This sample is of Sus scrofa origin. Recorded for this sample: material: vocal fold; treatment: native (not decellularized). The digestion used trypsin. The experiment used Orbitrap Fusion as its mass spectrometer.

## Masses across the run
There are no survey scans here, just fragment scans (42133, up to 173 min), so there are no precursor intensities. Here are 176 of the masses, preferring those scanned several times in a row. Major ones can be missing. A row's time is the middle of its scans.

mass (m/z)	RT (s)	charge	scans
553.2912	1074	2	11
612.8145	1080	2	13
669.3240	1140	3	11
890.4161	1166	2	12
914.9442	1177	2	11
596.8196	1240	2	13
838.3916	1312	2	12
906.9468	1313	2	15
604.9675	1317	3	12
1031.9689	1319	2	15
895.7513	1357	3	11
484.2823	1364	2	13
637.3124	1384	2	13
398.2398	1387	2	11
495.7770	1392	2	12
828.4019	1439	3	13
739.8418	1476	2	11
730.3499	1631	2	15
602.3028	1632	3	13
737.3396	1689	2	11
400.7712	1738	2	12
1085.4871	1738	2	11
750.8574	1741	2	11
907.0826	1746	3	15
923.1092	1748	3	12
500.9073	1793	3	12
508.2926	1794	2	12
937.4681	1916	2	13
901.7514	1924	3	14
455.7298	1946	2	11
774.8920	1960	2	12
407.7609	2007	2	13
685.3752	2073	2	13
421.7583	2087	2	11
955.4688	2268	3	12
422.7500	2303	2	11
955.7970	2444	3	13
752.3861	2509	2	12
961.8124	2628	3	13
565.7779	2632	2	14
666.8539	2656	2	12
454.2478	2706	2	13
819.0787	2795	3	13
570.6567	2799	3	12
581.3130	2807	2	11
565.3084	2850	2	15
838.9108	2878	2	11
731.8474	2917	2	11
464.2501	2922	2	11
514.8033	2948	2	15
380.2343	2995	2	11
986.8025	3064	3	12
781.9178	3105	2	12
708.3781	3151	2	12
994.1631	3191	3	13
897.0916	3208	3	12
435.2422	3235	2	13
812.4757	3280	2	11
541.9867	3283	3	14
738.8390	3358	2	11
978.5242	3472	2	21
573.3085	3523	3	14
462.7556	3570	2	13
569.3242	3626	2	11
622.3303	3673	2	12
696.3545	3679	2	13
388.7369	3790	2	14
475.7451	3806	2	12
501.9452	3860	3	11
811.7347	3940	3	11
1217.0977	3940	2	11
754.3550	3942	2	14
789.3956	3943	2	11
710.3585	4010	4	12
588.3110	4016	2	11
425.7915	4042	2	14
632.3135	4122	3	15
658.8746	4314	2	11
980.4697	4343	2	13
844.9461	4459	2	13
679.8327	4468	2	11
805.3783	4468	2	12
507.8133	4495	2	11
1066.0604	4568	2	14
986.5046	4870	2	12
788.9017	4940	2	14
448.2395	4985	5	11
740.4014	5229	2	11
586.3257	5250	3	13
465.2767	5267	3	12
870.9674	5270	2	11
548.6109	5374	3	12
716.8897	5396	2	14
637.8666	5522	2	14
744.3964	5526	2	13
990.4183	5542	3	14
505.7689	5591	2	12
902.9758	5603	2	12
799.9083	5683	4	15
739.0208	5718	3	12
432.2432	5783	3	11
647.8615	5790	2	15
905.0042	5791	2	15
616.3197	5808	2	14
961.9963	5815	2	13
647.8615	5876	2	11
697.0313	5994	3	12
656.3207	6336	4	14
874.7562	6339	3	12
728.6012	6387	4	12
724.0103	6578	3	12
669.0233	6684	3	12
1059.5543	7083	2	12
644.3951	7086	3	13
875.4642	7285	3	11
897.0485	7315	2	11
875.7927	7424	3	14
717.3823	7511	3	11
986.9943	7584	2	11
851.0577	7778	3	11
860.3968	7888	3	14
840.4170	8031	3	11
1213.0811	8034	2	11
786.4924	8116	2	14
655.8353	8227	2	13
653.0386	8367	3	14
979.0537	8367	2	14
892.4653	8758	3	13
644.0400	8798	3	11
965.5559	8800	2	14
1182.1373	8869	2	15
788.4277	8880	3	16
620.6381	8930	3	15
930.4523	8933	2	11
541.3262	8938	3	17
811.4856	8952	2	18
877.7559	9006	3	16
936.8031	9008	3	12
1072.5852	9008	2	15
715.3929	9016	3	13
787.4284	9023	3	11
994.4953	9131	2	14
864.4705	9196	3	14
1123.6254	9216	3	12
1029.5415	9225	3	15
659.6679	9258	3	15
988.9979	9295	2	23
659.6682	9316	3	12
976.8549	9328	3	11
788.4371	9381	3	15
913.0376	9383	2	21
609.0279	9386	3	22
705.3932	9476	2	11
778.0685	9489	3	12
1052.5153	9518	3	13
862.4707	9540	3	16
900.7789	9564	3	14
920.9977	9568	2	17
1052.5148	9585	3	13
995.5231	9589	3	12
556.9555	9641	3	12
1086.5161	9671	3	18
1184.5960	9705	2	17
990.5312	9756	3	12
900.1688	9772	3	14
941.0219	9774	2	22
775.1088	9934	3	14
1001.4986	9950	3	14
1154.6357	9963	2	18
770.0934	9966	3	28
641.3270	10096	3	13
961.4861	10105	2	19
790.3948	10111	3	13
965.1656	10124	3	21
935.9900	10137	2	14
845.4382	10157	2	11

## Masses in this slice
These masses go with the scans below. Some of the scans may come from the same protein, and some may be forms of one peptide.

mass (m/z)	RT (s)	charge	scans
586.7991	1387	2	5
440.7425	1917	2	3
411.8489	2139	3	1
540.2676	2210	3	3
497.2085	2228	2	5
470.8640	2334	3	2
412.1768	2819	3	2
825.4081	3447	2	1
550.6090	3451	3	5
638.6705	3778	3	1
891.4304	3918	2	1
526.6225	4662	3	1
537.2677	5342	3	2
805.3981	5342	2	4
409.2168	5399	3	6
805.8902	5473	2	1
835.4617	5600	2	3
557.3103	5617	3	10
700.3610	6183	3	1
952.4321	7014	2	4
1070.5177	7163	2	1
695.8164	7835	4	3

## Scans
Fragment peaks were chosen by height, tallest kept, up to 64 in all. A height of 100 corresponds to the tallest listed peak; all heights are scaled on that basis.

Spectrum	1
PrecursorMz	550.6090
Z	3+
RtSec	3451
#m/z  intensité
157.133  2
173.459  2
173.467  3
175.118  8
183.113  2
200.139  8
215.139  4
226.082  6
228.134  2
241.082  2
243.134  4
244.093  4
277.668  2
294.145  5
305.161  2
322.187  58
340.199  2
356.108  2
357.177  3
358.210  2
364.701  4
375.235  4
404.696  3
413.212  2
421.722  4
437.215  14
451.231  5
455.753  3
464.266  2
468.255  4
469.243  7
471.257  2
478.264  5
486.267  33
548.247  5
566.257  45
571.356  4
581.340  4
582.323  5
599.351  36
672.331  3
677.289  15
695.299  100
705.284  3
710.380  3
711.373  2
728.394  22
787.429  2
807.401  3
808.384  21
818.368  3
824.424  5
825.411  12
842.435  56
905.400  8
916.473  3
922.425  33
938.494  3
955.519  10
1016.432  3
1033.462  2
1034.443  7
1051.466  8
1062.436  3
Assigned peaks: 175.118 (y1 +R); 322.187 (y2 +F); 437.215 (y3 +D); 566.257 (y4 +E); 695.299 (y5 +E); 808.384 (y6 +I); 404.696 (y6²⁺); 922.425 (y7 +N); 1051.466 (y8 +E); 200.139 (b2 +KA); 358.210 (b4 +GT); 486.267 (b5 +Q); 599.351 (b6 +I); 728.394 (b7 +E); 364.701 (b7²⁺); 842.435 (b8 +N); 421.722 (b8²⁺); 955.519 (b9 +I); 478.264 (b9²⁺); 305.161 (y2-NH3); 548.247 (y4-H2O); 677.289 (y5-H2O); 905.400 (y7-NH3); 1033.462 (y8-H2O); 1034.443 (y8-NH3); 183.113 (b2-NH3); 340.199 (b4-H2O); 468.255 (b5-H2O); 469.243 (b5-NH3); 581.340 (b6-H2O); 582.323 (b6-NH3); 710.380 (b7-H2O); 711.373 (b7-NH3); 824.424 (b8-H2O); 825.411 (b8-NH3); 413.212 (b8-NH3²⁺); 938.494 (b9-NH3); 571.356 (a6); 215.139 (internal-IE-CO); 226.082 (internal-EN-H2O); 228.134 (internal-NI); 243.134 (internal-IE); 244.093 (internal-EN); 357.177 (internal-IEN)
Leading candidate: KAGTQIENIEEDFR, firm, 99%

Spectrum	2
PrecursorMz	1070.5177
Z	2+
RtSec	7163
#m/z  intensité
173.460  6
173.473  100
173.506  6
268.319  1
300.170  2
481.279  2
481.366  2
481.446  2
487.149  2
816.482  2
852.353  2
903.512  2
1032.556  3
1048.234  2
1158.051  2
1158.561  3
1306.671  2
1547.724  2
Assigned peaks: 816.482 (y8); 903.512 (y9 +S); 1032.556 (y10 +E); 300.170 (b2 +LW); 852.353 (b6)
Leading candidate: LWYC[Carboxymethyl]DLQQESN[Deamidated]GITGILK, fair, 75%

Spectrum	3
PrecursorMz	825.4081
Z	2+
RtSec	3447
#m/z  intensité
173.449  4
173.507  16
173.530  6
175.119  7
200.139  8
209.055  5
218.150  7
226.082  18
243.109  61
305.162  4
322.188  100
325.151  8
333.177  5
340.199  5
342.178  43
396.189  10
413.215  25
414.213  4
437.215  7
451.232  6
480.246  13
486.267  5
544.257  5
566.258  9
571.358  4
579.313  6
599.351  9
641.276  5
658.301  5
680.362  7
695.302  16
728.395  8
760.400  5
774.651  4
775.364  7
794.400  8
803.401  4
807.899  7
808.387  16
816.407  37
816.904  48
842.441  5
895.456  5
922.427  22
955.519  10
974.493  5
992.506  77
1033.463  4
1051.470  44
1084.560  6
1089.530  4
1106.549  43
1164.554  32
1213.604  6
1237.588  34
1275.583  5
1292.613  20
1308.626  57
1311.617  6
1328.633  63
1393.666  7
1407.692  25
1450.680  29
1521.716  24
The same neutral mass as scan 1, at another charge and at about the same time. Recurring here: scan 1's y1, y2, y3, y4, y5, y6, y7 and y8.
Assigned peaks: 175.119 (y1 +R); 322.188 (y2 +F); 437.215 (y3 +D); 566.258 (y4 +E); 695.302 (y5 +E); 808.387 (y6 +I); 922.427 (y7 +N); 1051.470 (y8 +E); 1164.554 (y9 +I); 1292.613 (y10 +Q); 1393.666 (y11 +T); 1450.680 (y12 +G); 1521.716 (y13 +A); 200.139 (b2 +KA); 486.267 (b5 +GTQ); 599.351 (b6 +I); 728.395 (b7 +E); 842.441 (b8 +N); 955.519 (b9 +I); 1084.560 (b10 +E); 1213.604 (b11 +E); 1328.633 (b12 +D); 305.162 (y2-NH3); 1033.463 (y8-H2O); 1275.583 (y10-NH3); 340.199 (b4-H2O); 1311.617 (b12-NH3); 571.358 (a6); 816.407 (parent-H2O²⁺); 816.904 (parent-NH3²⁺)
Leading candidate: KAGTQIENIEEDFR, firm, 99%

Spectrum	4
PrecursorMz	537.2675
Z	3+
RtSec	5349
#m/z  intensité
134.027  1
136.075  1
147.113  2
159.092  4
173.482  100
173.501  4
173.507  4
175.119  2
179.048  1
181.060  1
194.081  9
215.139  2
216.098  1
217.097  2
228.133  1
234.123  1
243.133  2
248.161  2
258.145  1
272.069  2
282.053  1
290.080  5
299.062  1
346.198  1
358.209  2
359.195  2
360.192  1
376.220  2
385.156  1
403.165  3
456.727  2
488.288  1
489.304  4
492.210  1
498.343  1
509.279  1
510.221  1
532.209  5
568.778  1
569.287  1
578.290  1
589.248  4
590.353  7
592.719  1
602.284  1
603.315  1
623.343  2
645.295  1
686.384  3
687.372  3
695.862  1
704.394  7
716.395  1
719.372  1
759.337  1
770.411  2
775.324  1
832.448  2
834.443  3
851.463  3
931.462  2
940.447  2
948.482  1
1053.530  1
Assigned peaks: 147.113 (y1 +K); 248.161 (y2 +T); 376.220 (y3 +Q); 489.304 (y4 +L); 590.353 (y5 +T); 704.394 (y6 +N); 851.463 (y7 +F); 290.080 (b2 +C[Carboxymethyl]Q); 403.165 (b3 +L); 532.209 (b4 +E); 645.295 (b5 +I); 759.337 (b6 +N); 358.209 (y3-H2O); 359.195 (y3-NH3); 686.384 (y6-H2O); 687.372 (y6-NH3); 834.443 (y7-NH3); 948.482 (y8-NH3); 272.069 (b2-H2O); 385.156 (b3-H2O); 134.027 (a1)
Leading candidate: C[Carboxymethyl]QLEINFNTLQTK, firm, 99%

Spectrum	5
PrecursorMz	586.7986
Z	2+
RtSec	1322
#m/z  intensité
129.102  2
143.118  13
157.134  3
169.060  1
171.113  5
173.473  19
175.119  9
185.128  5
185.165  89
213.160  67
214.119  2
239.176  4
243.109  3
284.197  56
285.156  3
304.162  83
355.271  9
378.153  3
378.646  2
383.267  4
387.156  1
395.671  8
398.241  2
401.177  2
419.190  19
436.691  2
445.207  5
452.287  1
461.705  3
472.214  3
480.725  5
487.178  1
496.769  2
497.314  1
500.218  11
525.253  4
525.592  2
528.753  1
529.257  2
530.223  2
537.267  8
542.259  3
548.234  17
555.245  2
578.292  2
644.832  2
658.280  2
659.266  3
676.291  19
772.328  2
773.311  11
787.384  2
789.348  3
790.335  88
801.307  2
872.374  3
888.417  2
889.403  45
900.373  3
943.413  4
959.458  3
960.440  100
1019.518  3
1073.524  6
Assigned peaks: 175.119 (y1 +R); 304.162 (y2 +E); 419.190 (y3 +N[Deamidated]); 548.234 (y4 +E); 676.291 (y5 +Q); 790.335 (y6 +N); 395.671 (y6²⁺); 889.403 (y7 +V); 445.207 (y7²⁺); 960.440 (y8 +A); 480.725 (y8²⁺); 1073.524 (y9 +L); 537.267 (y9²⁺); 213.160 (b2 +VL); 284.197 (b3 +A); 383.267 (b4 +V); 497.314 (b5 +N); 401.177 (y3-H2O); 530.223 (y4-H2O); 658.280 (y5-H2O); 659.266 (y5-NH3); 772.328 (y6-H2O); 773.311 (y6-NH3); 387.156 (y6-NH3²⁺); 872.374 (y7-NH3); 436.691 (y7-NH3²⁺); 943.413 (y8-NH3); 472.214 (y8-NH3²⁺); 528.753 (y9-NH3²⁺); 185.165 (a2); 355.271 (a4); 578.292 (parent-NH3²⁺); 143.118 (internal-AV-CO); 157.134 (internal-LA-CO); 171.113 (internal-AV); 185.128 (internal-LA); 214.119 (internal-VN); 243.109 (internal-NQ); 285.156 (internal-AVN); 398.241 (internal-LAVN); 487.178 (internal-NQEN[Deamidated])
Leading candidate: VLAVNQEN[Deamidated]ER, firm, 99%

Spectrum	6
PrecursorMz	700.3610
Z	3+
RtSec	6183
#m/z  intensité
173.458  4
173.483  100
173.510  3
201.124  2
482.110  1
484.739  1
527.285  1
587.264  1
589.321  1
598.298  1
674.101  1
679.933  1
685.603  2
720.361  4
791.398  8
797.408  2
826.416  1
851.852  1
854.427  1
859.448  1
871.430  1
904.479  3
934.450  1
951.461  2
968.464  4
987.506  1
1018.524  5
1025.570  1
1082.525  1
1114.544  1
Assigned peaks: 589.321 (y5); 720.361 (y6 +M); 791.398 (y7 +A); 904.479 (y8 +L); 1018.524 (y9 +N); 587.264 (b5); 797.408 (b7 +PI); 854.427 (b8 +G); 968.464 (b9 +N); 484.739 (b9²⁺); 598.298 (b11²⁺ +IN); 201.124 (a2)
Leading candidate: LN[Deamidated]KDDPIGNINLAMEIAEK, good, 95%

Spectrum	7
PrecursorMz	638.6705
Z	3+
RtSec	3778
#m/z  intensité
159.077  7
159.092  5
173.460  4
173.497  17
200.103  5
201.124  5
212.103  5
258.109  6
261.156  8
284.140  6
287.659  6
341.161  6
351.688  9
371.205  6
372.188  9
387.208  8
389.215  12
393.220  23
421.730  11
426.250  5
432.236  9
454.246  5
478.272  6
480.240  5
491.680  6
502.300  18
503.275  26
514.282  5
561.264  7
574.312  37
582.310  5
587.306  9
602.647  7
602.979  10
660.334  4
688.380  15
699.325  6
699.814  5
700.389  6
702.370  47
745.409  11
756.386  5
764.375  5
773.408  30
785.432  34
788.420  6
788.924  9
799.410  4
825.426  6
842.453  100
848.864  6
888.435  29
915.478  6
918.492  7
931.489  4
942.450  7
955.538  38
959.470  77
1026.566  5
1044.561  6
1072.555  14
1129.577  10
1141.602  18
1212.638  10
Assigned peaks: 261.156 (y2 +NK); 389.215 (y3 +Q); 502.300 (y4 +I); 688.380 (y5 +W); 785.432 (y6 +P); 393.220 (y6²⁺); 842.453 (y7 +G); 421.730 (y7²⁺); 955.538 (y8 +I); 478.272 (y8²⁺); 1026.566 (y9 +A); 1141.602 (y10 +N[Deamidated]); 1212.638 (y11 +A); 432.236 (b3 +RQF); 503.275 (b4 +A); 574.312 (b5 +A); 287.659 (b5²⁺); 702.370 (b6 +Q); 351.688 (b6²⁺); 773.408 (b7 +A); 387.208 (b7²⁺); 888.435 (b8 +N[Deamidated]); 959.470 (b9 +A); 480.240 (b9²⁺); 1072.555 (b10 +I); 1129.577 (b11 +G); 371.205 (y3-H2O); 372.188 (y3-NH3); 825.426 (y7-NH3); 756.386 (b7-NH3); 942.450 (b9-NH3); 745.409 (a7); 1044.561 (a10); 200.103 (internal-AQ); 258.109 (internal-AN[Deamidated]A); 284.140 (internal-PW); 341.161 (internal-GPW); 454.246 (internal-IGPW); 159.092 (immonium W)
Leading candidate: RQFAAQAN[Deamidated]AIGPWIQNK, firm, 99%

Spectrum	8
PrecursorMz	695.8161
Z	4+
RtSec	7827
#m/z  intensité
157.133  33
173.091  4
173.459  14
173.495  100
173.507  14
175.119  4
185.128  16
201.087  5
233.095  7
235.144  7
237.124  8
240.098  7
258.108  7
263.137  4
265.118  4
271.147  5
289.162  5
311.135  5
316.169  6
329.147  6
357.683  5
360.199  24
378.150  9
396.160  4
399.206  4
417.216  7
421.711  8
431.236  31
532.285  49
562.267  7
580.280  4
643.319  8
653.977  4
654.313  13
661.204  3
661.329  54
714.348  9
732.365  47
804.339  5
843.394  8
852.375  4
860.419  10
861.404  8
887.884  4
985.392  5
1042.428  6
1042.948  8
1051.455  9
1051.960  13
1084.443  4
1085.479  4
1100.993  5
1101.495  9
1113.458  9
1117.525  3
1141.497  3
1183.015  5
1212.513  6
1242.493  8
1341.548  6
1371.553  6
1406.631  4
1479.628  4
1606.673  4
Assigned peaks: 175.119 (y1 +R); 289.162 (y2 +N); 360.199 (y3 +A); 431.236 (y4 +A); 532.285 (y5 +T); 661.329 (y6 +E); 732.365 (y7 +A); 860.419 (y8 +Q); 1117.525 (y11 +GAE); 1051.455 (y19²⁺); 1100.993 (y20²⁺ +V); 185.128 (b2 +AI); 316.169 (b3 +M); 417.216 (b4 +T); 580.280 (b5 +Y); 643.319 (y6-H2O); 714.348 (y7-H2O); 357.683 (y7-H2O²⁺); 843.394 (y8-NH3); 421.711 (y8-H2O²⁺); 1042.948 (y19-NH3²⁺); 399.206 (b4-H2O); 562.267 (b5-H2O); 1051.960 (b19-NH3²⁺); 157.133 (a2); 173.091 (internal-TA); 201.087 (internal-AE); 233.095 (internal-MT); 235.144 (internal-YV-CO); 237.124 (internal-TY-CO); 240.098 (internal-EQ-H2O); 258.108 (internal-EQ); 263.137 (internal-YV); 265.118 (internal-TY); 311.135 (internal-AEQ-H2O); 329.147 (internal-AEQ); 378.150 (internal-MTY-H2O); 396.160 (internal-MTY); 1101.495 (y20²⁺ iso1)
Leading candidate: AIMTYVSC[Carboxymethyl]FYHAFAGAEQAETAANR, firm, 99%

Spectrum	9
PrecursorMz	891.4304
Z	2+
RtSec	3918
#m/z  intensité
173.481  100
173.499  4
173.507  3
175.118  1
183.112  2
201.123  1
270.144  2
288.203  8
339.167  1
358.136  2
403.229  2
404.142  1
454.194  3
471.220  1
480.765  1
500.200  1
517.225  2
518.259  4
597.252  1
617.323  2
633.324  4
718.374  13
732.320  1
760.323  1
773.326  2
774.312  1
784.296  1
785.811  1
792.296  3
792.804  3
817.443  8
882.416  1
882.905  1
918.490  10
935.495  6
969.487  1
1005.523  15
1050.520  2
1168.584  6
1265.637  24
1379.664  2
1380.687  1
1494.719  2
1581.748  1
Assigned peaks: 175.118 (y1 +R); 288.203 (y2 +I); 403.229 (y3 +D); 518.259 (y4 +D); 617.323 (y5 +V); 718.374 (y6 +T); 817.443 (y7 +V); 918.490 (y8 +T); 1005.523 (y9 +S); 1168.584 (y10 +Y); 1265.637 (y11 +P); 633.324 (y11²⁺); 1379.664 (y12 +N); 1494.719 (y13 +S[Formyl]); 1581.748 (y14 +S); 201.123 (b2 +IS); 517.225 (b5 +SS[Formyl]N); 183.112 (b2-H2O); 270.144 (b3-H2O); 500.200 (b5-NH3); 597.252 (b6-NH3); 760.323 (b7-NH3); 882.416 (parent-H2O²⁺); 404.142 (internal-SSS[Formyl]N)
Leading candidate: ISSS[Formyl]NPYSTVTVDDIR, good, 90%

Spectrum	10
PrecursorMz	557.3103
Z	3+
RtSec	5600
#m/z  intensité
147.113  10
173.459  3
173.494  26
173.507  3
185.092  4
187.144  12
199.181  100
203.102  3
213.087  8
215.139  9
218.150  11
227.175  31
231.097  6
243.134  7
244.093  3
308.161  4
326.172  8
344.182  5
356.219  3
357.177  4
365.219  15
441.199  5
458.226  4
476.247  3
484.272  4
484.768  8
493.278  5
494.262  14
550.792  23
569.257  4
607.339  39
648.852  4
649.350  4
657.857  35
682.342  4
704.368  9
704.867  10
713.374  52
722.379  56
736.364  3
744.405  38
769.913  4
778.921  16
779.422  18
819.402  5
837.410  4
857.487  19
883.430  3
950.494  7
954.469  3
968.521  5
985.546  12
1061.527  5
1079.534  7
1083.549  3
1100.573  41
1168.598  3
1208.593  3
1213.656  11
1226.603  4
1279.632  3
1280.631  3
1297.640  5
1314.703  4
Assigned peaks: 147.113 (y1 +K); 218.150 (y2 +A); 365.219 (y3 +F); 494.262 (y4 +E); 744.405 (y6 +HL); 857.487 (y7 +L); 985.546 (y8 +Q); 493.278 (y8²⁺); 1100.573 (y9 +D); 550.792 (y9²⁺); 1213.656 (y10 +I); 1314.703 (y11 +T); 657.857 (y11²⁺); 722.379 (y12²⁺ +E); 778.921 (y13²⁺ +L); 227.175 (b2 +LL); 356.219 (b3 +E); 476.247 (y4-H2O); 968.521 (y8-NH3); 484.272 (y8-H2O²⁺); 484.768 (y8-NH3²⁺); 1083.549 (y9-NH3); 648.852 (y11-H2O²⁺); 649.350 (y11-NH3²⁺); 713.374 (y12-H2O²⁺); 769.913 (y13-H2O²⁺); 199.181 (a2); 187.144 (internal-TI-CO); 203.102 (internal-ET-CO); 213.087 (internal-ET-H2O); 215.139 (internal-TI); 231.097 (internal-ET); 243.134 (internal-LE); 244.093 (internal-DQ); 326.172 (internal-LET-H2O); 344.182 (internal-LET); 357.177 (internal-IDQ); 458.226 (internal-TIDQ); 779.422 (y13²⁺ iso1)
Leading candidate: LLETIDQLHLEFAK, firm, 99%

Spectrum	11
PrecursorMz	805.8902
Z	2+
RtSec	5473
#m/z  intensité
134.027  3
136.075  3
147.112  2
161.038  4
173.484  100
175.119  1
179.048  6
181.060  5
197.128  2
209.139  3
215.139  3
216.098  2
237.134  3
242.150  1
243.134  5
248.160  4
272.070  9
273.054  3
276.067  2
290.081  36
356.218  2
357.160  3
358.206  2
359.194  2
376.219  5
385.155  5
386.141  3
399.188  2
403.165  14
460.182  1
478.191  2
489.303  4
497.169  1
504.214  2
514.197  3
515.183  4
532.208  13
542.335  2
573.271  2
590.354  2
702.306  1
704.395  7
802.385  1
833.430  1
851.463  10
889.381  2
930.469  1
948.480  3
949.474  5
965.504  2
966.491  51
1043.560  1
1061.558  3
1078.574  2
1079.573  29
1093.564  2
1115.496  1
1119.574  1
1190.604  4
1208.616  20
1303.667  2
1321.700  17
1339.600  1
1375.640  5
Compared with scan 4, the neutral mass is about 0.99 Da heavier. Recurring here: that scan's b4, y1, y2, y3, y4, y5, y6 and y7.
Assigned peaks: 147.112 (y1 +K); 248.160 (y2 +T); 376.219 (y3 +Q); 489.303 (y4 +L); 590.354 (y5 +T); 704.395 (y6 +N); 851.463 (y7 +F); 966.491 (y8 +N[Deamidated]); 1079.573 (y9 +I); 1208.616 (y10 +E); 1321.700 (y11 +L); 290.081 (b2 +C[Carboxymethyl]Q); 403.165 (b3 +L); 532.208 (b4 +E); 358.206 (y3-H2O); 359.194 (y3-NH3); 948.480 (y8-H2O); 1061.558 (y9-H2O); 1190.604 (y10-H2O); 272.070 (b2-H2O); 273.054 (b2-NH3); 385.155 (b3-H2O); 386.141 (b3-NH3); 514.197 (b4-H2O); 515.183 (b4-NH3); 889.381 (b7-H2O); 134.027 (a1); 504.214 (a4); 197.128 (internal-TL-H2O); 215.139 (internal-TL); 216.098 (internal-NT); 242.150 (internal-QL); 243.134 (internal-LE); 356.218 (internal-LEI); 478.191 (internal-N[Deamidated]FNT)
Leading candidate: C[Carboxymethyl]QLEIN[Deamidated]FNTLQTK, firm, 99%

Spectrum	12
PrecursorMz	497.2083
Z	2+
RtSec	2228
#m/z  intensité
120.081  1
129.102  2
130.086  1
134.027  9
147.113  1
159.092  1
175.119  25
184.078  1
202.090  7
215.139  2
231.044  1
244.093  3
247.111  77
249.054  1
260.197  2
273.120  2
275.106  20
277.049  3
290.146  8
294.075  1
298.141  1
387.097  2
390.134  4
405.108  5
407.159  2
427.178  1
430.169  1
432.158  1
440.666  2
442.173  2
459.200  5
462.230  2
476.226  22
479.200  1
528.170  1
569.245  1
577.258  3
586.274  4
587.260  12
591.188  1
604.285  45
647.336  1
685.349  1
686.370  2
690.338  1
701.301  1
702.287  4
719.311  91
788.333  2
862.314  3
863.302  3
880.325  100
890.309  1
Assigned peaks: 175.119 (y1 +R); 290.146 (y2 +D); 476.226 (y3 +W); 604.285 (y4 +Q); 719.311 (y5 +D); 880.325 (y6 +C[Carboxymethyl]); 440.666 (y6²⁺); 275.106 (b2 +IC[Carboxymethyl]); 390.134 (b3 +D); 273.120 (y2-NH3); 459.200 (y3-NH3); 586.274 (y4-H2O); 587.260 (y4-NH3); 701.301 (y5-H2O); 702.287 (y5-NH3); 862.314 (y6-H2O); 863.302 (y6-NH3); 432.158 (y6-NH3²⁺); 247.111 (a2); 244.093 (internal-DQ); 249.054 (internal-C[Carboxymethyl]D-CO); 277.049 (internal-C[Carboxymethyl]D); 405.108 (internal-C[Carboxymethyl]DQ); 591.188 (internal-C[Carboxymethyl]DQW); 159.092 (immonium W)
Leading candidate: IC[Carboxymethyl]DQWDR, firm, 99%
Looks chimeric with: KVAEQELLDASER, 3+, precursor 496.59. Ions: 462.230 (y4); 577.258 (y5); 685.349 (b6); 690.338 (y6)

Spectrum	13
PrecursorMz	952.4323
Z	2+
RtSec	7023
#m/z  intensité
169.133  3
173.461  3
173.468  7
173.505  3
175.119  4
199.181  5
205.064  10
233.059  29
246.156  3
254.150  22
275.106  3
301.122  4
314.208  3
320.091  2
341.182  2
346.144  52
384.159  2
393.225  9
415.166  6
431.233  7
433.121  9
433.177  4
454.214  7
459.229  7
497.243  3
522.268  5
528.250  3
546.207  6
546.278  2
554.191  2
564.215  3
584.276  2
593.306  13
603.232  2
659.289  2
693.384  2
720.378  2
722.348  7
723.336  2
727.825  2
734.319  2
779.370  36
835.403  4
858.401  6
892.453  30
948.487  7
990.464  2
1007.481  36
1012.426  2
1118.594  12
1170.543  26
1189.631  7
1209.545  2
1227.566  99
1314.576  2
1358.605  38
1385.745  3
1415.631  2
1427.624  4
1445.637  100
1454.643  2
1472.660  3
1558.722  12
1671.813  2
Assigned peaks: 175.119 (y1 +R); 246.156 (y2 +A); 393.225 (y3 +F); 522.268 (y4 +E); 593.306 (y5 +A); 722.348 (y6 +E); 779.370 (y7 +G); 892.453 (y8 +L); 1007.481 (y9 +D); 1170.543 (y10 +Y); 1227.566 (y11 +G); 1358.605 (y12 +M); 1445.637 (y13 +S); 1558.722 (y14 +I); 1671.813 (y15 +L); 233.059 (b2 +AC[Carboxymethyl]); 346.144 (b3 +L); 459.229 (b4 +I); 734.319 (b7 +SMG); 1209.545 (y11-H2O); 1427.624 (y13-H2O); 528.250 (b5-H2O); 659.289 (b6-H2O); 205.064 (a2); 431.233 (a4); 275.106 (internal-C[Carboxymethyl]L); 314.208 (internal-LIS)
Leading candidate: AC[Carboxymethyl]LISMGYDLGEAEFAR, firm, 99%

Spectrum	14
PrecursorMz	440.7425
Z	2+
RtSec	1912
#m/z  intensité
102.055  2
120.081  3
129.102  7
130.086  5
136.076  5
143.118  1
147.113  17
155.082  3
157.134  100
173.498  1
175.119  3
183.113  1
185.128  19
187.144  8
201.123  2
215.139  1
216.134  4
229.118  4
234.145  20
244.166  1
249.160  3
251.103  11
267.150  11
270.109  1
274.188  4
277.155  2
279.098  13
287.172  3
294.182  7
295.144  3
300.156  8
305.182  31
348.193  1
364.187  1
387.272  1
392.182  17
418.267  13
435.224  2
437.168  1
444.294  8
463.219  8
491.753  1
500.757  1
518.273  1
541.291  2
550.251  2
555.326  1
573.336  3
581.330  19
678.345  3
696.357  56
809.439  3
Assigned peaks: 147.113 (y1 +K); 234.145 (y2 +S); 305.182 (y3 +A); 418.267 (y4 +I); 581.330 (y5 +Y); 696.357 (y6 +D); 809.439 (y7 +L); 185.128 (b2 +AL); 300.156 (b3 +D); 463.219 (b4 +Y); 129.102 (y1-H2O); 130.086 (y1-NH3); 216.134 (y2-H2O); 287.172 (y3-H2O); 201.123 (y4-NH3²⁺); 678.345 (y6-H2O); 157.134 (a2); 435.224 (a4); 229.118 (internal-LD); 249.160 (internal-YI-CO); 251.103 (internal-DY-CO); 277.155 (internal-YI); 279.098 (internal-DY); 348.193 (internal-YIA); 392.182 (internal-LDY); 136.076 (immonium Y)
Leading candidate: ALDYIASK, firm, 99%

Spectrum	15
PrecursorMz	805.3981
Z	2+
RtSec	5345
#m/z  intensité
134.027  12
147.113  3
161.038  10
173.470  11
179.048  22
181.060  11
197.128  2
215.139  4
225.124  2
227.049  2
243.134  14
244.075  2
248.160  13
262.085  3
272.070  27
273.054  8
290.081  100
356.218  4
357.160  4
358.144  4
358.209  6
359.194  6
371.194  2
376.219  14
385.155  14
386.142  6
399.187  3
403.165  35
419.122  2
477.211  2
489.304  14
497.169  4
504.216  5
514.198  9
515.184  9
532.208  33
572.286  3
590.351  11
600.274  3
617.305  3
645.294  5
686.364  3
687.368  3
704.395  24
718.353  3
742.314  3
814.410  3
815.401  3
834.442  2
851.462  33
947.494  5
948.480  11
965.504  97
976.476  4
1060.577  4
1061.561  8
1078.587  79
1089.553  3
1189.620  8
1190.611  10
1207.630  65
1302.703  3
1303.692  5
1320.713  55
The same neutral mass as scan 4, at another charge and at about the same time. Recurring here: scan 4's b5, y1, y2, y3, y4, y5, y6 and y7.
Assigned peaks: 147.113 (y1 +K); 248.160 (y2 +T); 376.219 (y3 +Q); 489.304 (y4 +L); 590.351 (y5 +T); 704.395 (y6 +N); 851.462 (y7 +F); 965.504 (y8 +N); 1078.587 (y9 +I); 1207.630 (y10 +E); 1320.713 (y11 +L); 290.081 (b2 +C[Carboxymethyl]Q); 403.165 (b3 +L); 532.208 (b4 +E); 645.294 (b5 +I); 358.209 (y3-H2O); 359.194 (y3-NH3); 687.368 (y6-NH3); 834.442 (y7-NH3); 947.494 (y8-H2O); 948.480 (y8-NH3); 1060.577 (y9-H2O); 1061.561 (y9-NH3); 1189.620 (y10-H2O); 1190.611 (y10-NH3); 1302.703 (y11-H2O); 1303.692 (y11-NH3); 272.070 (b2-H2O); 273.054 (b2-NH3); 385.155 (b3-H2O); 386.142 (b3-NH3); 514.198 (b4-H2O); 515.184 (b4-NH3); 742.314 (b6-NH3); 134.027 (a1); 262.085 (a2); 504.216 (a4); 197.128 (internal-TL-H2O); 215.139 (internal-TL); 225.124 (internal-LE-H2O); 243.134 (internal-LE); 356.218 (internal-LEI); 371.194 (internal-QLE); 477.211 (internal-NFNT)
Leading candidate: C[Carboxymethyl]QLEINFNTLQTK, firm, 99%

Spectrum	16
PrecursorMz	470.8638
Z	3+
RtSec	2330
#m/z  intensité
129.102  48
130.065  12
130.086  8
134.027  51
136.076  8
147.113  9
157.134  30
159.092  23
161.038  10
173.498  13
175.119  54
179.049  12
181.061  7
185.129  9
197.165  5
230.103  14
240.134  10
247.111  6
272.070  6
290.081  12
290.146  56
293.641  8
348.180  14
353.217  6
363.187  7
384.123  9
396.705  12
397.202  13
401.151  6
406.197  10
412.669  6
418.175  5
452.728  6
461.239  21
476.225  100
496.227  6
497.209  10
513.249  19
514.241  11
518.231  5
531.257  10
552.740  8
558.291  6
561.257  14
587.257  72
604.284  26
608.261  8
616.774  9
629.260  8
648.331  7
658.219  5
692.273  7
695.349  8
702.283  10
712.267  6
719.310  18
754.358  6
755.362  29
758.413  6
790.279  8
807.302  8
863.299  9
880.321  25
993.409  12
Relative to scan 12, the neutral mass is about 417.17 Da heavier. Recurring here: that scan's y1, y2, y3, y4, y5 and y6. Shifted by that mass: that scan's b2 to 692.273 (b5 here), b3 to 807.302 (b6 here).
Assigned peaks: 175.119 (y1 +R); 290.146 (y2 +D); 476.225 (y3 +W); 604.284 (y4 +Q); 719.310 (y5 +D); 880.321 (y6 +C[Carboxymethyl]); 993.409 (y7 +I); 497.209 (y7²⁺); 561.257 (y8²⁺ +K); 290.081 (b2 +C[Carboxymethyl]Q); 418.175 (b3 +K); 531.257 (b4 +I); 692.273 (b5 +C[Carboxymethyl]); 807.302 (b6 +D); 230.103 (y3-NH3²⁺); 587.257 (y4-NH3); 293.641 (y4-H2O²⁺); 702.283 (y5-NH3); 863.299 (y6-NH3); 552.740 (y8-NH3²⁺); 616.774 (y9-NH3²⁺); 272.070 (b2-H2O); 401.151 (b3-NH3); 513.249 (b4-H2O); 790.279 (b6-NH3); 134.027 (a1); 518.231 (internal-KIC[Carboxymethyl]D); 159.092 (immonium W)
Leading candidate: C[Carboxymethyl]QKIC[Carboxymethyl]DQWDR, firm, 99%

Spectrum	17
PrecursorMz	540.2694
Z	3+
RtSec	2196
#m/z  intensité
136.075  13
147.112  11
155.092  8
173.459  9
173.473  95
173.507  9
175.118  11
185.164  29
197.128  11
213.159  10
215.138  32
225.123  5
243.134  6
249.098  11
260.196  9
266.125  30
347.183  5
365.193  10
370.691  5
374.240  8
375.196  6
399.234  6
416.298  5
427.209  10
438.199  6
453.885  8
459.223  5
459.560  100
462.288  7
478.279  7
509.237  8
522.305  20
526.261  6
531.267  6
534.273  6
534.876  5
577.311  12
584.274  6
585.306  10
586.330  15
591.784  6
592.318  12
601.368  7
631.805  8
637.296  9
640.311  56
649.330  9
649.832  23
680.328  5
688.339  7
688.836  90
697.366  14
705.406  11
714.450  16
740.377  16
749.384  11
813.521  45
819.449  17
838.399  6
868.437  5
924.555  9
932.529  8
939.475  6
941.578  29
Assigned peaks: 175.118 (y1 +R); 416.298 (y3 +IK); 577.311 (y4 +C[Carboxymethyl]); 740.377 (y5 +Y); 370.691 (y5²⁺); 868.437 (y6 +Q); 939.475 (y7 +A); 534.273 (y8²⁺ +Q); 591.784 (y9²⁺ +D); 640.311 (y10²⁺ +P); 427.209 (y10³⁺); 688.836 (y11²⁺ +P); 459.560 (y11³⁺); 243.134 (b2 +EL); 680.328 (b6); 631.805 (y10-NH3²⁺); 225.123 (b2-H2O); 215.138 (a2); 438.199 (internal-PPDQ); 509.237 (internal-PPDQA); 637.296 (internal-PPDQAQ); 136.075 (immonium Y)
Leading candidate: ELPPDQAQYC[Carboxymethyl]IKR, firm, 99%
Looks chimeric with: HQVININLK, 2+, precursor 539.82. Ions: 147.112 (y1); 260.196 (y2); 266.125 (b2); 365.193 (b3); 374.240 (y3); 478.279 (b4); 592.318 (b5); 601.368 (y5); 705.406 (b6); 714.450 (y6); 813.521 (y7); 819.449 (b7); 932.529 (b8); 941.578 (y8)

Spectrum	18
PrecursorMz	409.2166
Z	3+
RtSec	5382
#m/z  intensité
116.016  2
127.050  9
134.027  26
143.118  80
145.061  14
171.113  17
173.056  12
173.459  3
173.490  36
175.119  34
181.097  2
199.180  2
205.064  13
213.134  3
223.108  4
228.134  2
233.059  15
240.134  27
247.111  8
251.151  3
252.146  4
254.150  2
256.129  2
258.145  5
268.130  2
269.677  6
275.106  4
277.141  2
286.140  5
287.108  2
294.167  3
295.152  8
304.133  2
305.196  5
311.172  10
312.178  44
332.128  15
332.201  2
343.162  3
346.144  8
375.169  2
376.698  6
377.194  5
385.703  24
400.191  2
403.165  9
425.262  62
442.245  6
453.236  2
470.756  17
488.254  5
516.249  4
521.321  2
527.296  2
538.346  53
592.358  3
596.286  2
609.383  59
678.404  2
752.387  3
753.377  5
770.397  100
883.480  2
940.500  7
Assigned peaks: 175.119 (y1 +R); 312.178 (y2 +H); 425.262 (y3 +I); 213.134 (y3²⁺); 538.346 (y4 +L); 269.677 (y4²⁺); 609.383 (y5 +A); 305.196 (y5²⁺); 770.397 (y6 +C[Carboxymethyl]); 385.703 (y6²⁺); 883.480 (y7 +L); 442.245 (y7²⁺); 940.500 (y8 +G); 470.756 (y8²⁺); 527.296 (y9²⁺ +L); 173.056 (b2 +DG); 286.140 (b3 +L); 343.162 (b4 +G); 294.167 (y2-H2O); 295.152 (y2-NH3); 521.321 (y4-NH3); 592.358 (y5-NH3); 753.377 (y6-NH3); 268.130 (b3-H2O); 145.061 (a2); 258.145 (a3); 143.118 (internal-GL-CO); 171.113 (internal-GL); 205.064 (internal-C[Carboxymethyl]A-CO); 228.134 (internal-GLG); 233.059 (internal-C[Carboxymethyl]A); 247.111 (internal-LC[Carboxymethyl]-CO); 251.151 (internal-IH); 275.106 (internal-LC[Carboxymethyl]); 332.128 (internal-GLC[Carboxymethyl]); 346.144 (internal-LC[Carboxymethyl]A); 403.165 (internal-GLC[Carboxymethyl]A)
Leading candidate: DGLGLC[Carboxymethyl]ALIHR, firm, 99%

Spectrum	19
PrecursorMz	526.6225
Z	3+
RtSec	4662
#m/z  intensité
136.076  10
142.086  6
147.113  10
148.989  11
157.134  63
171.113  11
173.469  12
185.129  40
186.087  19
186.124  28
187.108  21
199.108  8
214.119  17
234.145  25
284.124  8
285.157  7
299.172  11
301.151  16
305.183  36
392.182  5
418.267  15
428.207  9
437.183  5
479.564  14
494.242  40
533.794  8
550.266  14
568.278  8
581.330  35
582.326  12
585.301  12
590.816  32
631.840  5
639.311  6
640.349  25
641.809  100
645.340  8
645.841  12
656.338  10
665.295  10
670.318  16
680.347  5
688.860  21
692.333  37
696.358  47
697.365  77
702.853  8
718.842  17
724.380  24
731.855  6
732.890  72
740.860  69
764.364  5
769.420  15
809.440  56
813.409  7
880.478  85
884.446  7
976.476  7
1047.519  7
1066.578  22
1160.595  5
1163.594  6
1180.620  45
Relative to scan 14, the neutral mass is about 697.38 Da heavier. Shared peaks include scan 14's y1, y2, y3, y4, y5, y6 and y7. Shifted by that mass: scan 14's b4 to 1160.595 (b10 here).
Assigned peaks: 147.113 (y1 +K); 234.145 (y2 +S); 305.183 (y3 +A); 418.267 (y4 +I); 581.330 (y5 +Y); 696.358 (y6 +D); 809.440 (y7 +L); 880.478 (y8 +A); 1066.578 (y9 +K[Carboxymethyl]); 533.794 (y9²⁺); 1180.620 (y10 +N); 590.816 (y10²⁺); 640.349 (y11²⁺ +V); 697.365 (y12²⁺ +N); 732.890 (y13²⁺ +A); 185.129 (b2 +IA); 299.172 (b3 +N); 769.420 (b7); 1160.595 (b10 +LDY); 1163.594 (y10-NH3); 631.840 (y11-NH3²⁺); 688.860 (y12-NH3²⁺); 724.380 (y13-NH3²⁺); 157.134 (a2); 186.087 (internal-AN); 186.124 (internal-NV-CO); 214.119 (internal-NV); 285.157 (internal-ANV); 301.151 (internal-NK[Carboxymethyl]); 392.182 (internal-LDY); 136.076 (immonium Y)
Leading candidate: IANVNK[Carboxymethyl]ALDYIASK, fair, 75%

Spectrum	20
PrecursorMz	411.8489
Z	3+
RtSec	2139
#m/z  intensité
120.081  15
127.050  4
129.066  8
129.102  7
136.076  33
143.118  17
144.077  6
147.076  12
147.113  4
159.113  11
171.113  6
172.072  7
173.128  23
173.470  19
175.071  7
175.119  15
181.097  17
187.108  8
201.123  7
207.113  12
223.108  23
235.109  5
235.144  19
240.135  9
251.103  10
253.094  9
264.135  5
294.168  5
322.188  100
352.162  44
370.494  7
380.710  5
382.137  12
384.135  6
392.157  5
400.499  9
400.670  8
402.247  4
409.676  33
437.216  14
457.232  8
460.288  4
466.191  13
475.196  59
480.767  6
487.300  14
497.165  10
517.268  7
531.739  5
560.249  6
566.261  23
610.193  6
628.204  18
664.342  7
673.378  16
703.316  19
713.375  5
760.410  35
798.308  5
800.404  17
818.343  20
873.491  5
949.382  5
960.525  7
Assigned peaks: 175.119 (y1 +R); 322.188 (y2 +F); 437.216 (y3 +D); 566.261 (y4 +E); 703.316 (y5 +H); 352.162 (y5²⁺); 818.343 (y6 +D); 409.676 (y6²⁺); 949.382 (y7 +M); 475.196 (y7²⁺); 531.739 (y8²⁺ +L); 560.249 (y9²⁺ +G); 172.072 (b2 +NG); 400.670 (y6-H2O²⁺); 466.191 (y7-H2O²⁺); 144.077 (a2); 143.118 (internal-GL-CO); 171.113 (internal-GL); 253.094 (internal-DH); 382.137 (internal-DHE); 384.135 (internal-MDH); 497.165 (internal-DHED); 120.081 (immonium F)
Leading candidate: NGLMDHEDFR, firm, 99%

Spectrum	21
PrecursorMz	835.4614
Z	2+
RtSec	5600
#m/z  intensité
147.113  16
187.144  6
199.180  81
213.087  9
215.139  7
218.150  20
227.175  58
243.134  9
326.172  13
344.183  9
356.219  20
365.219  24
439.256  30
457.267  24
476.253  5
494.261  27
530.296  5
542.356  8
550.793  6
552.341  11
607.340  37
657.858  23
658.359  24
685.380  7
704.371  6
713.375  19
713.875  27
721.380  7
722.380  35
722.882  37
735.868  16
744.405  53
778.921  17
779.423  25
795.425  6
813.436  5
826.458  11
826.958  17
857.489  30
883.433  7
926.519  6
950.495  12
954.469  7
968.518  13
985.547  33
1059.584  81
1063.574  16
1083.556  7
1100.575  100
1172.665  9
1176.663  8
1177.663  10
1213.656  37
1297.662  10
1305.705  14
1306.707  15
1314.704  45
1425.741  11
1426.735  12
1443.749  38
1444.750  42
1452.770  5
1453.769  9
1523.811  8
The same neutral mass as scan 10, at another charge and at about the same time. The peaks in common include scan 10's y8, y9, y9²⁺, y10, y11, y11²⁺, y12²⁺ and y13²⁺.
Assigned peaks: 147.113 (y1 +K); 218.150 (y2 +A); 365.219 (y3 +F); 494.261 (y4 +E); 607.340 (y5 +L); 744.405 (y6 +H); 857.489 (y7 +L); 985.547 (y8 +Q); 1100.575 (y9 +D); 550.793 (y9²⁺); 1213.656 (y10 +I); 1314.704 (y11 +T); 657.858 (y11²⁺); 1443.749 (y12 +E); 722.380 (y12²⁺); 778.921 (y13²⁺ +L); 227.175 (b2 +LL); 356.219 (b3 +E); 457.267 (b4 +T); 685.380 (b6 +ID); 813.436 (b7 +Q); 926.519 (b8 +L); 1063.574 (b9 +H); 1176.663 (b10 +L); 1305.705 (b11 +E); 1452.770 (b12 +F); 1523.811 (b13 +A); 476.253 (y4-H2O); 968.518 (y8-NH3); 1083.556 (y9-NH3); 1425.741 (y12-H2O); 713.375 (y12-H2O²⁺); 439.256 (b4-H2O); 552.341 (b5-H2O); 795.425 (b7-H2O); 199.180 (a2); 826.458 (parent-H2O²⁺); 187.144 (internal-TI-CO); 215.139 (internal-TI); 243.134 (internal-LE); 326.172 (internal-LET-H2O); 344.183 (internal-LET); 658.359 (y11²⁺ iso1); 713.875 (y12-H2O²⁺ iso1); 722.882 (y12²⁺ iso1); 779.423 (y13²⁺ iso1); 826.958 (parent-H2O²⁺ iso1); 1177.663 (b10 iso1); 1306.707 (b11 iso1); 1426.735 (y12-H2O iso1); 1444.750 (y12 iso1); 1453.769 (b12 iso1)
Leading candidate: LLETIDQLHLEFAK, firm, 99%

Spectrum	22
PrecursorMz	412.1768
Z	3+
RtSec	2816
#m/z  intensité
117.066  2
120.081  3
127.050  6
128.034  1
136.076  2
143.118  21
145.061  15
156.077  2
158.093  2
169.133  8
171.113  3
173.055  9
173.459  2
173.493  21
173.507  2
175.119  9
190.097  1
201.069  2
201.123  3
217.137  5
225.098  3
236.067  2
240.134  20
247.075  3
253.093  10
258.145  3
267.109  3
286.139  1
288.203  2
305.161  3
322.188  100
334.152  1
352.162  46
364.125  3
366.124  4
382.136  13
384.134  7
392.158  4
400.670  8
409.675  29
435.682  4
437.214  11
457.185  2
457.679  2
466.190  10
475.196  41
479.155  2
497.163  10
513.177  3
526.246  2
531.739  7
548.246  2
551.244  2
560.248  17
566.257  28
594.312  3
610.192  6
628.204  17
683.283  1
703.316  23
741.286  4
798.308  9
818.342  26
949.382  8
Relative to scan 20, this peptide measures about 0.98 Da heavier. The peaks in common include that scan's y5, y5²⁺, y6, y6²⁺, y7, y7²⁺, y8²⁺ and y9²⁺. Shifted by that mass: scan 20's b2 to 173.055.
Assigned peaks: 175.119 (y1 +R); 322.188 (y2 +F); 437.214 (y3 +D); 566.257 (y4 +E); 703.316 (y5 +H); 352.162 (y5²⁺); 818.342 (y6 +D); 409.675 (y6²⁺); 949.382 (y7 +M); 475.196 (y7²⁺); 531.739 (y8²⁺ +L); 560.248 (y9²⁺ +G); 173.055 (b2 +N[Deamidated]G); 286.139 (b3 +L); 798.308 (b7); 158.093 (y1-NH3); 305.161 (y2-NH3); 548.246 (y4-H2O); 400.670 (y6-H2O²⁺); 466.190 (y7-H2O²⁺); 551.244 (y9-H2O²⁺); 145.061 (a2); 258.145 (a3); 143.118 (internal-GL-CO); 171.113 (internal-GL); 225.098 (internal-DH-CO); 247.075 (internal-MD); 253.093 (internal-DH); 267.109 (internal-HE); 364.125 (internal-DHE-H2O); 382.136 (internal-DHE); 384.134 (internal-MDH); 497.163 (internal-DHED); 513.177 (internal-MDHE); 120.081 (immonium F)
Leading candidate: N[Deamidated]GLMDHEDFR, firm, 99%

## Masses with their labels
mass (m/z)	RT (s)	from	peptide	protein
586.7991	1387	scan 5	VLAVNQEN[Deamidated]ER	ACTN2
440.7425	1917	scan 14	ALDYIASK	ACTN2
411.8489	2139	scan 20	NGLMDHEDFR	ACTN2
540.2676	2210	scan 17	ELPPDQAQYC[Carboxymethyl]IKR	ACTN2
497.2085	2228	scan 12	IC[Carboxymethyl]DQWDR	ACTN2
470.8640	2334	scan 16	C[Carboxymethyl]QKIC[Carboxymethyl]DQWDR	ACTN2
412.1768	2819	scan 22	N[Deamidated]GLMDHEDFR	ACTN2
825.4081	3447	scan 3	KAGTQIENIEEDFR	ACTN2
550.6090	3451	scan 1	KAGTQIENIEEDFR	ACTN2
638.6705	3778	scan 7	RQFAAQAN[Deamidated]AIGPWIQNK	ACTN2
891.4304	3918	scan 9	ISSS[Formyl]NPYSTVTVDDIR	ACTN2
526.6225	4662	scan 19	IANVNK[Carboxymethyl]ALDYIASK (uncertain)	ACTN2, if the peptide is right
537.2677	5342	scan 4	C[Carboxymethyl]QLEINFNTLQTK	ACTN2
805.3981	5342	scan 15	C[Carboxymethyl]QLEINFNTLQTK	ACTN2
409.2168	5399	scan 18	DGLGLC[Carboxymethyl]ALIHR	ACTN2
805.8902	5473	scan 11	C[Carboxymethyl]QLEIN[Deamidated]FNTLQTK	ACTN2
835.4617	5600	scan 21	LLETIDQLHLEFAK	ACTN2
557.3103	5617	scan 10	LLETIDQLHLEFAK	ACTN2
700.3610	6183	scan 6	LN[Deamidated]KDDPIGNINLAMEIAEK	ACTN2
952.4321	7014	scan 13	AC[Carboxymethyl]LISMGYDLGEAEFAR	ACTN2
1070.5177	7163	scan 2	LWYC[Carboxymethyl]DLQQESN[Deamidated]GITGILK (uncertain)	PREP, if the peptide is right
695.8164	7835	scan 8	AIMTYVSC[Carboxymethyl]FYHAFAGAEQAETAANR	ACTN2

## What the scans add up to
- Scans 1, 3, 4, 5, 6, 7, 8, 9, 10, 11, 12, 13, 14, 15, 16, 17, 18, 20, 21 and 22: 15 peptides of F-actin cross-linking protein (ACTN2, F1RHL9). These scans cover residues 54-67, 103-110, 182-192, 203-221, 244-268, 272-281, 339-351, 483-492, 510-523, 593-608, 640-656, 770-796 and 853-865 of its 894 residues. Scan 19 may belong here too.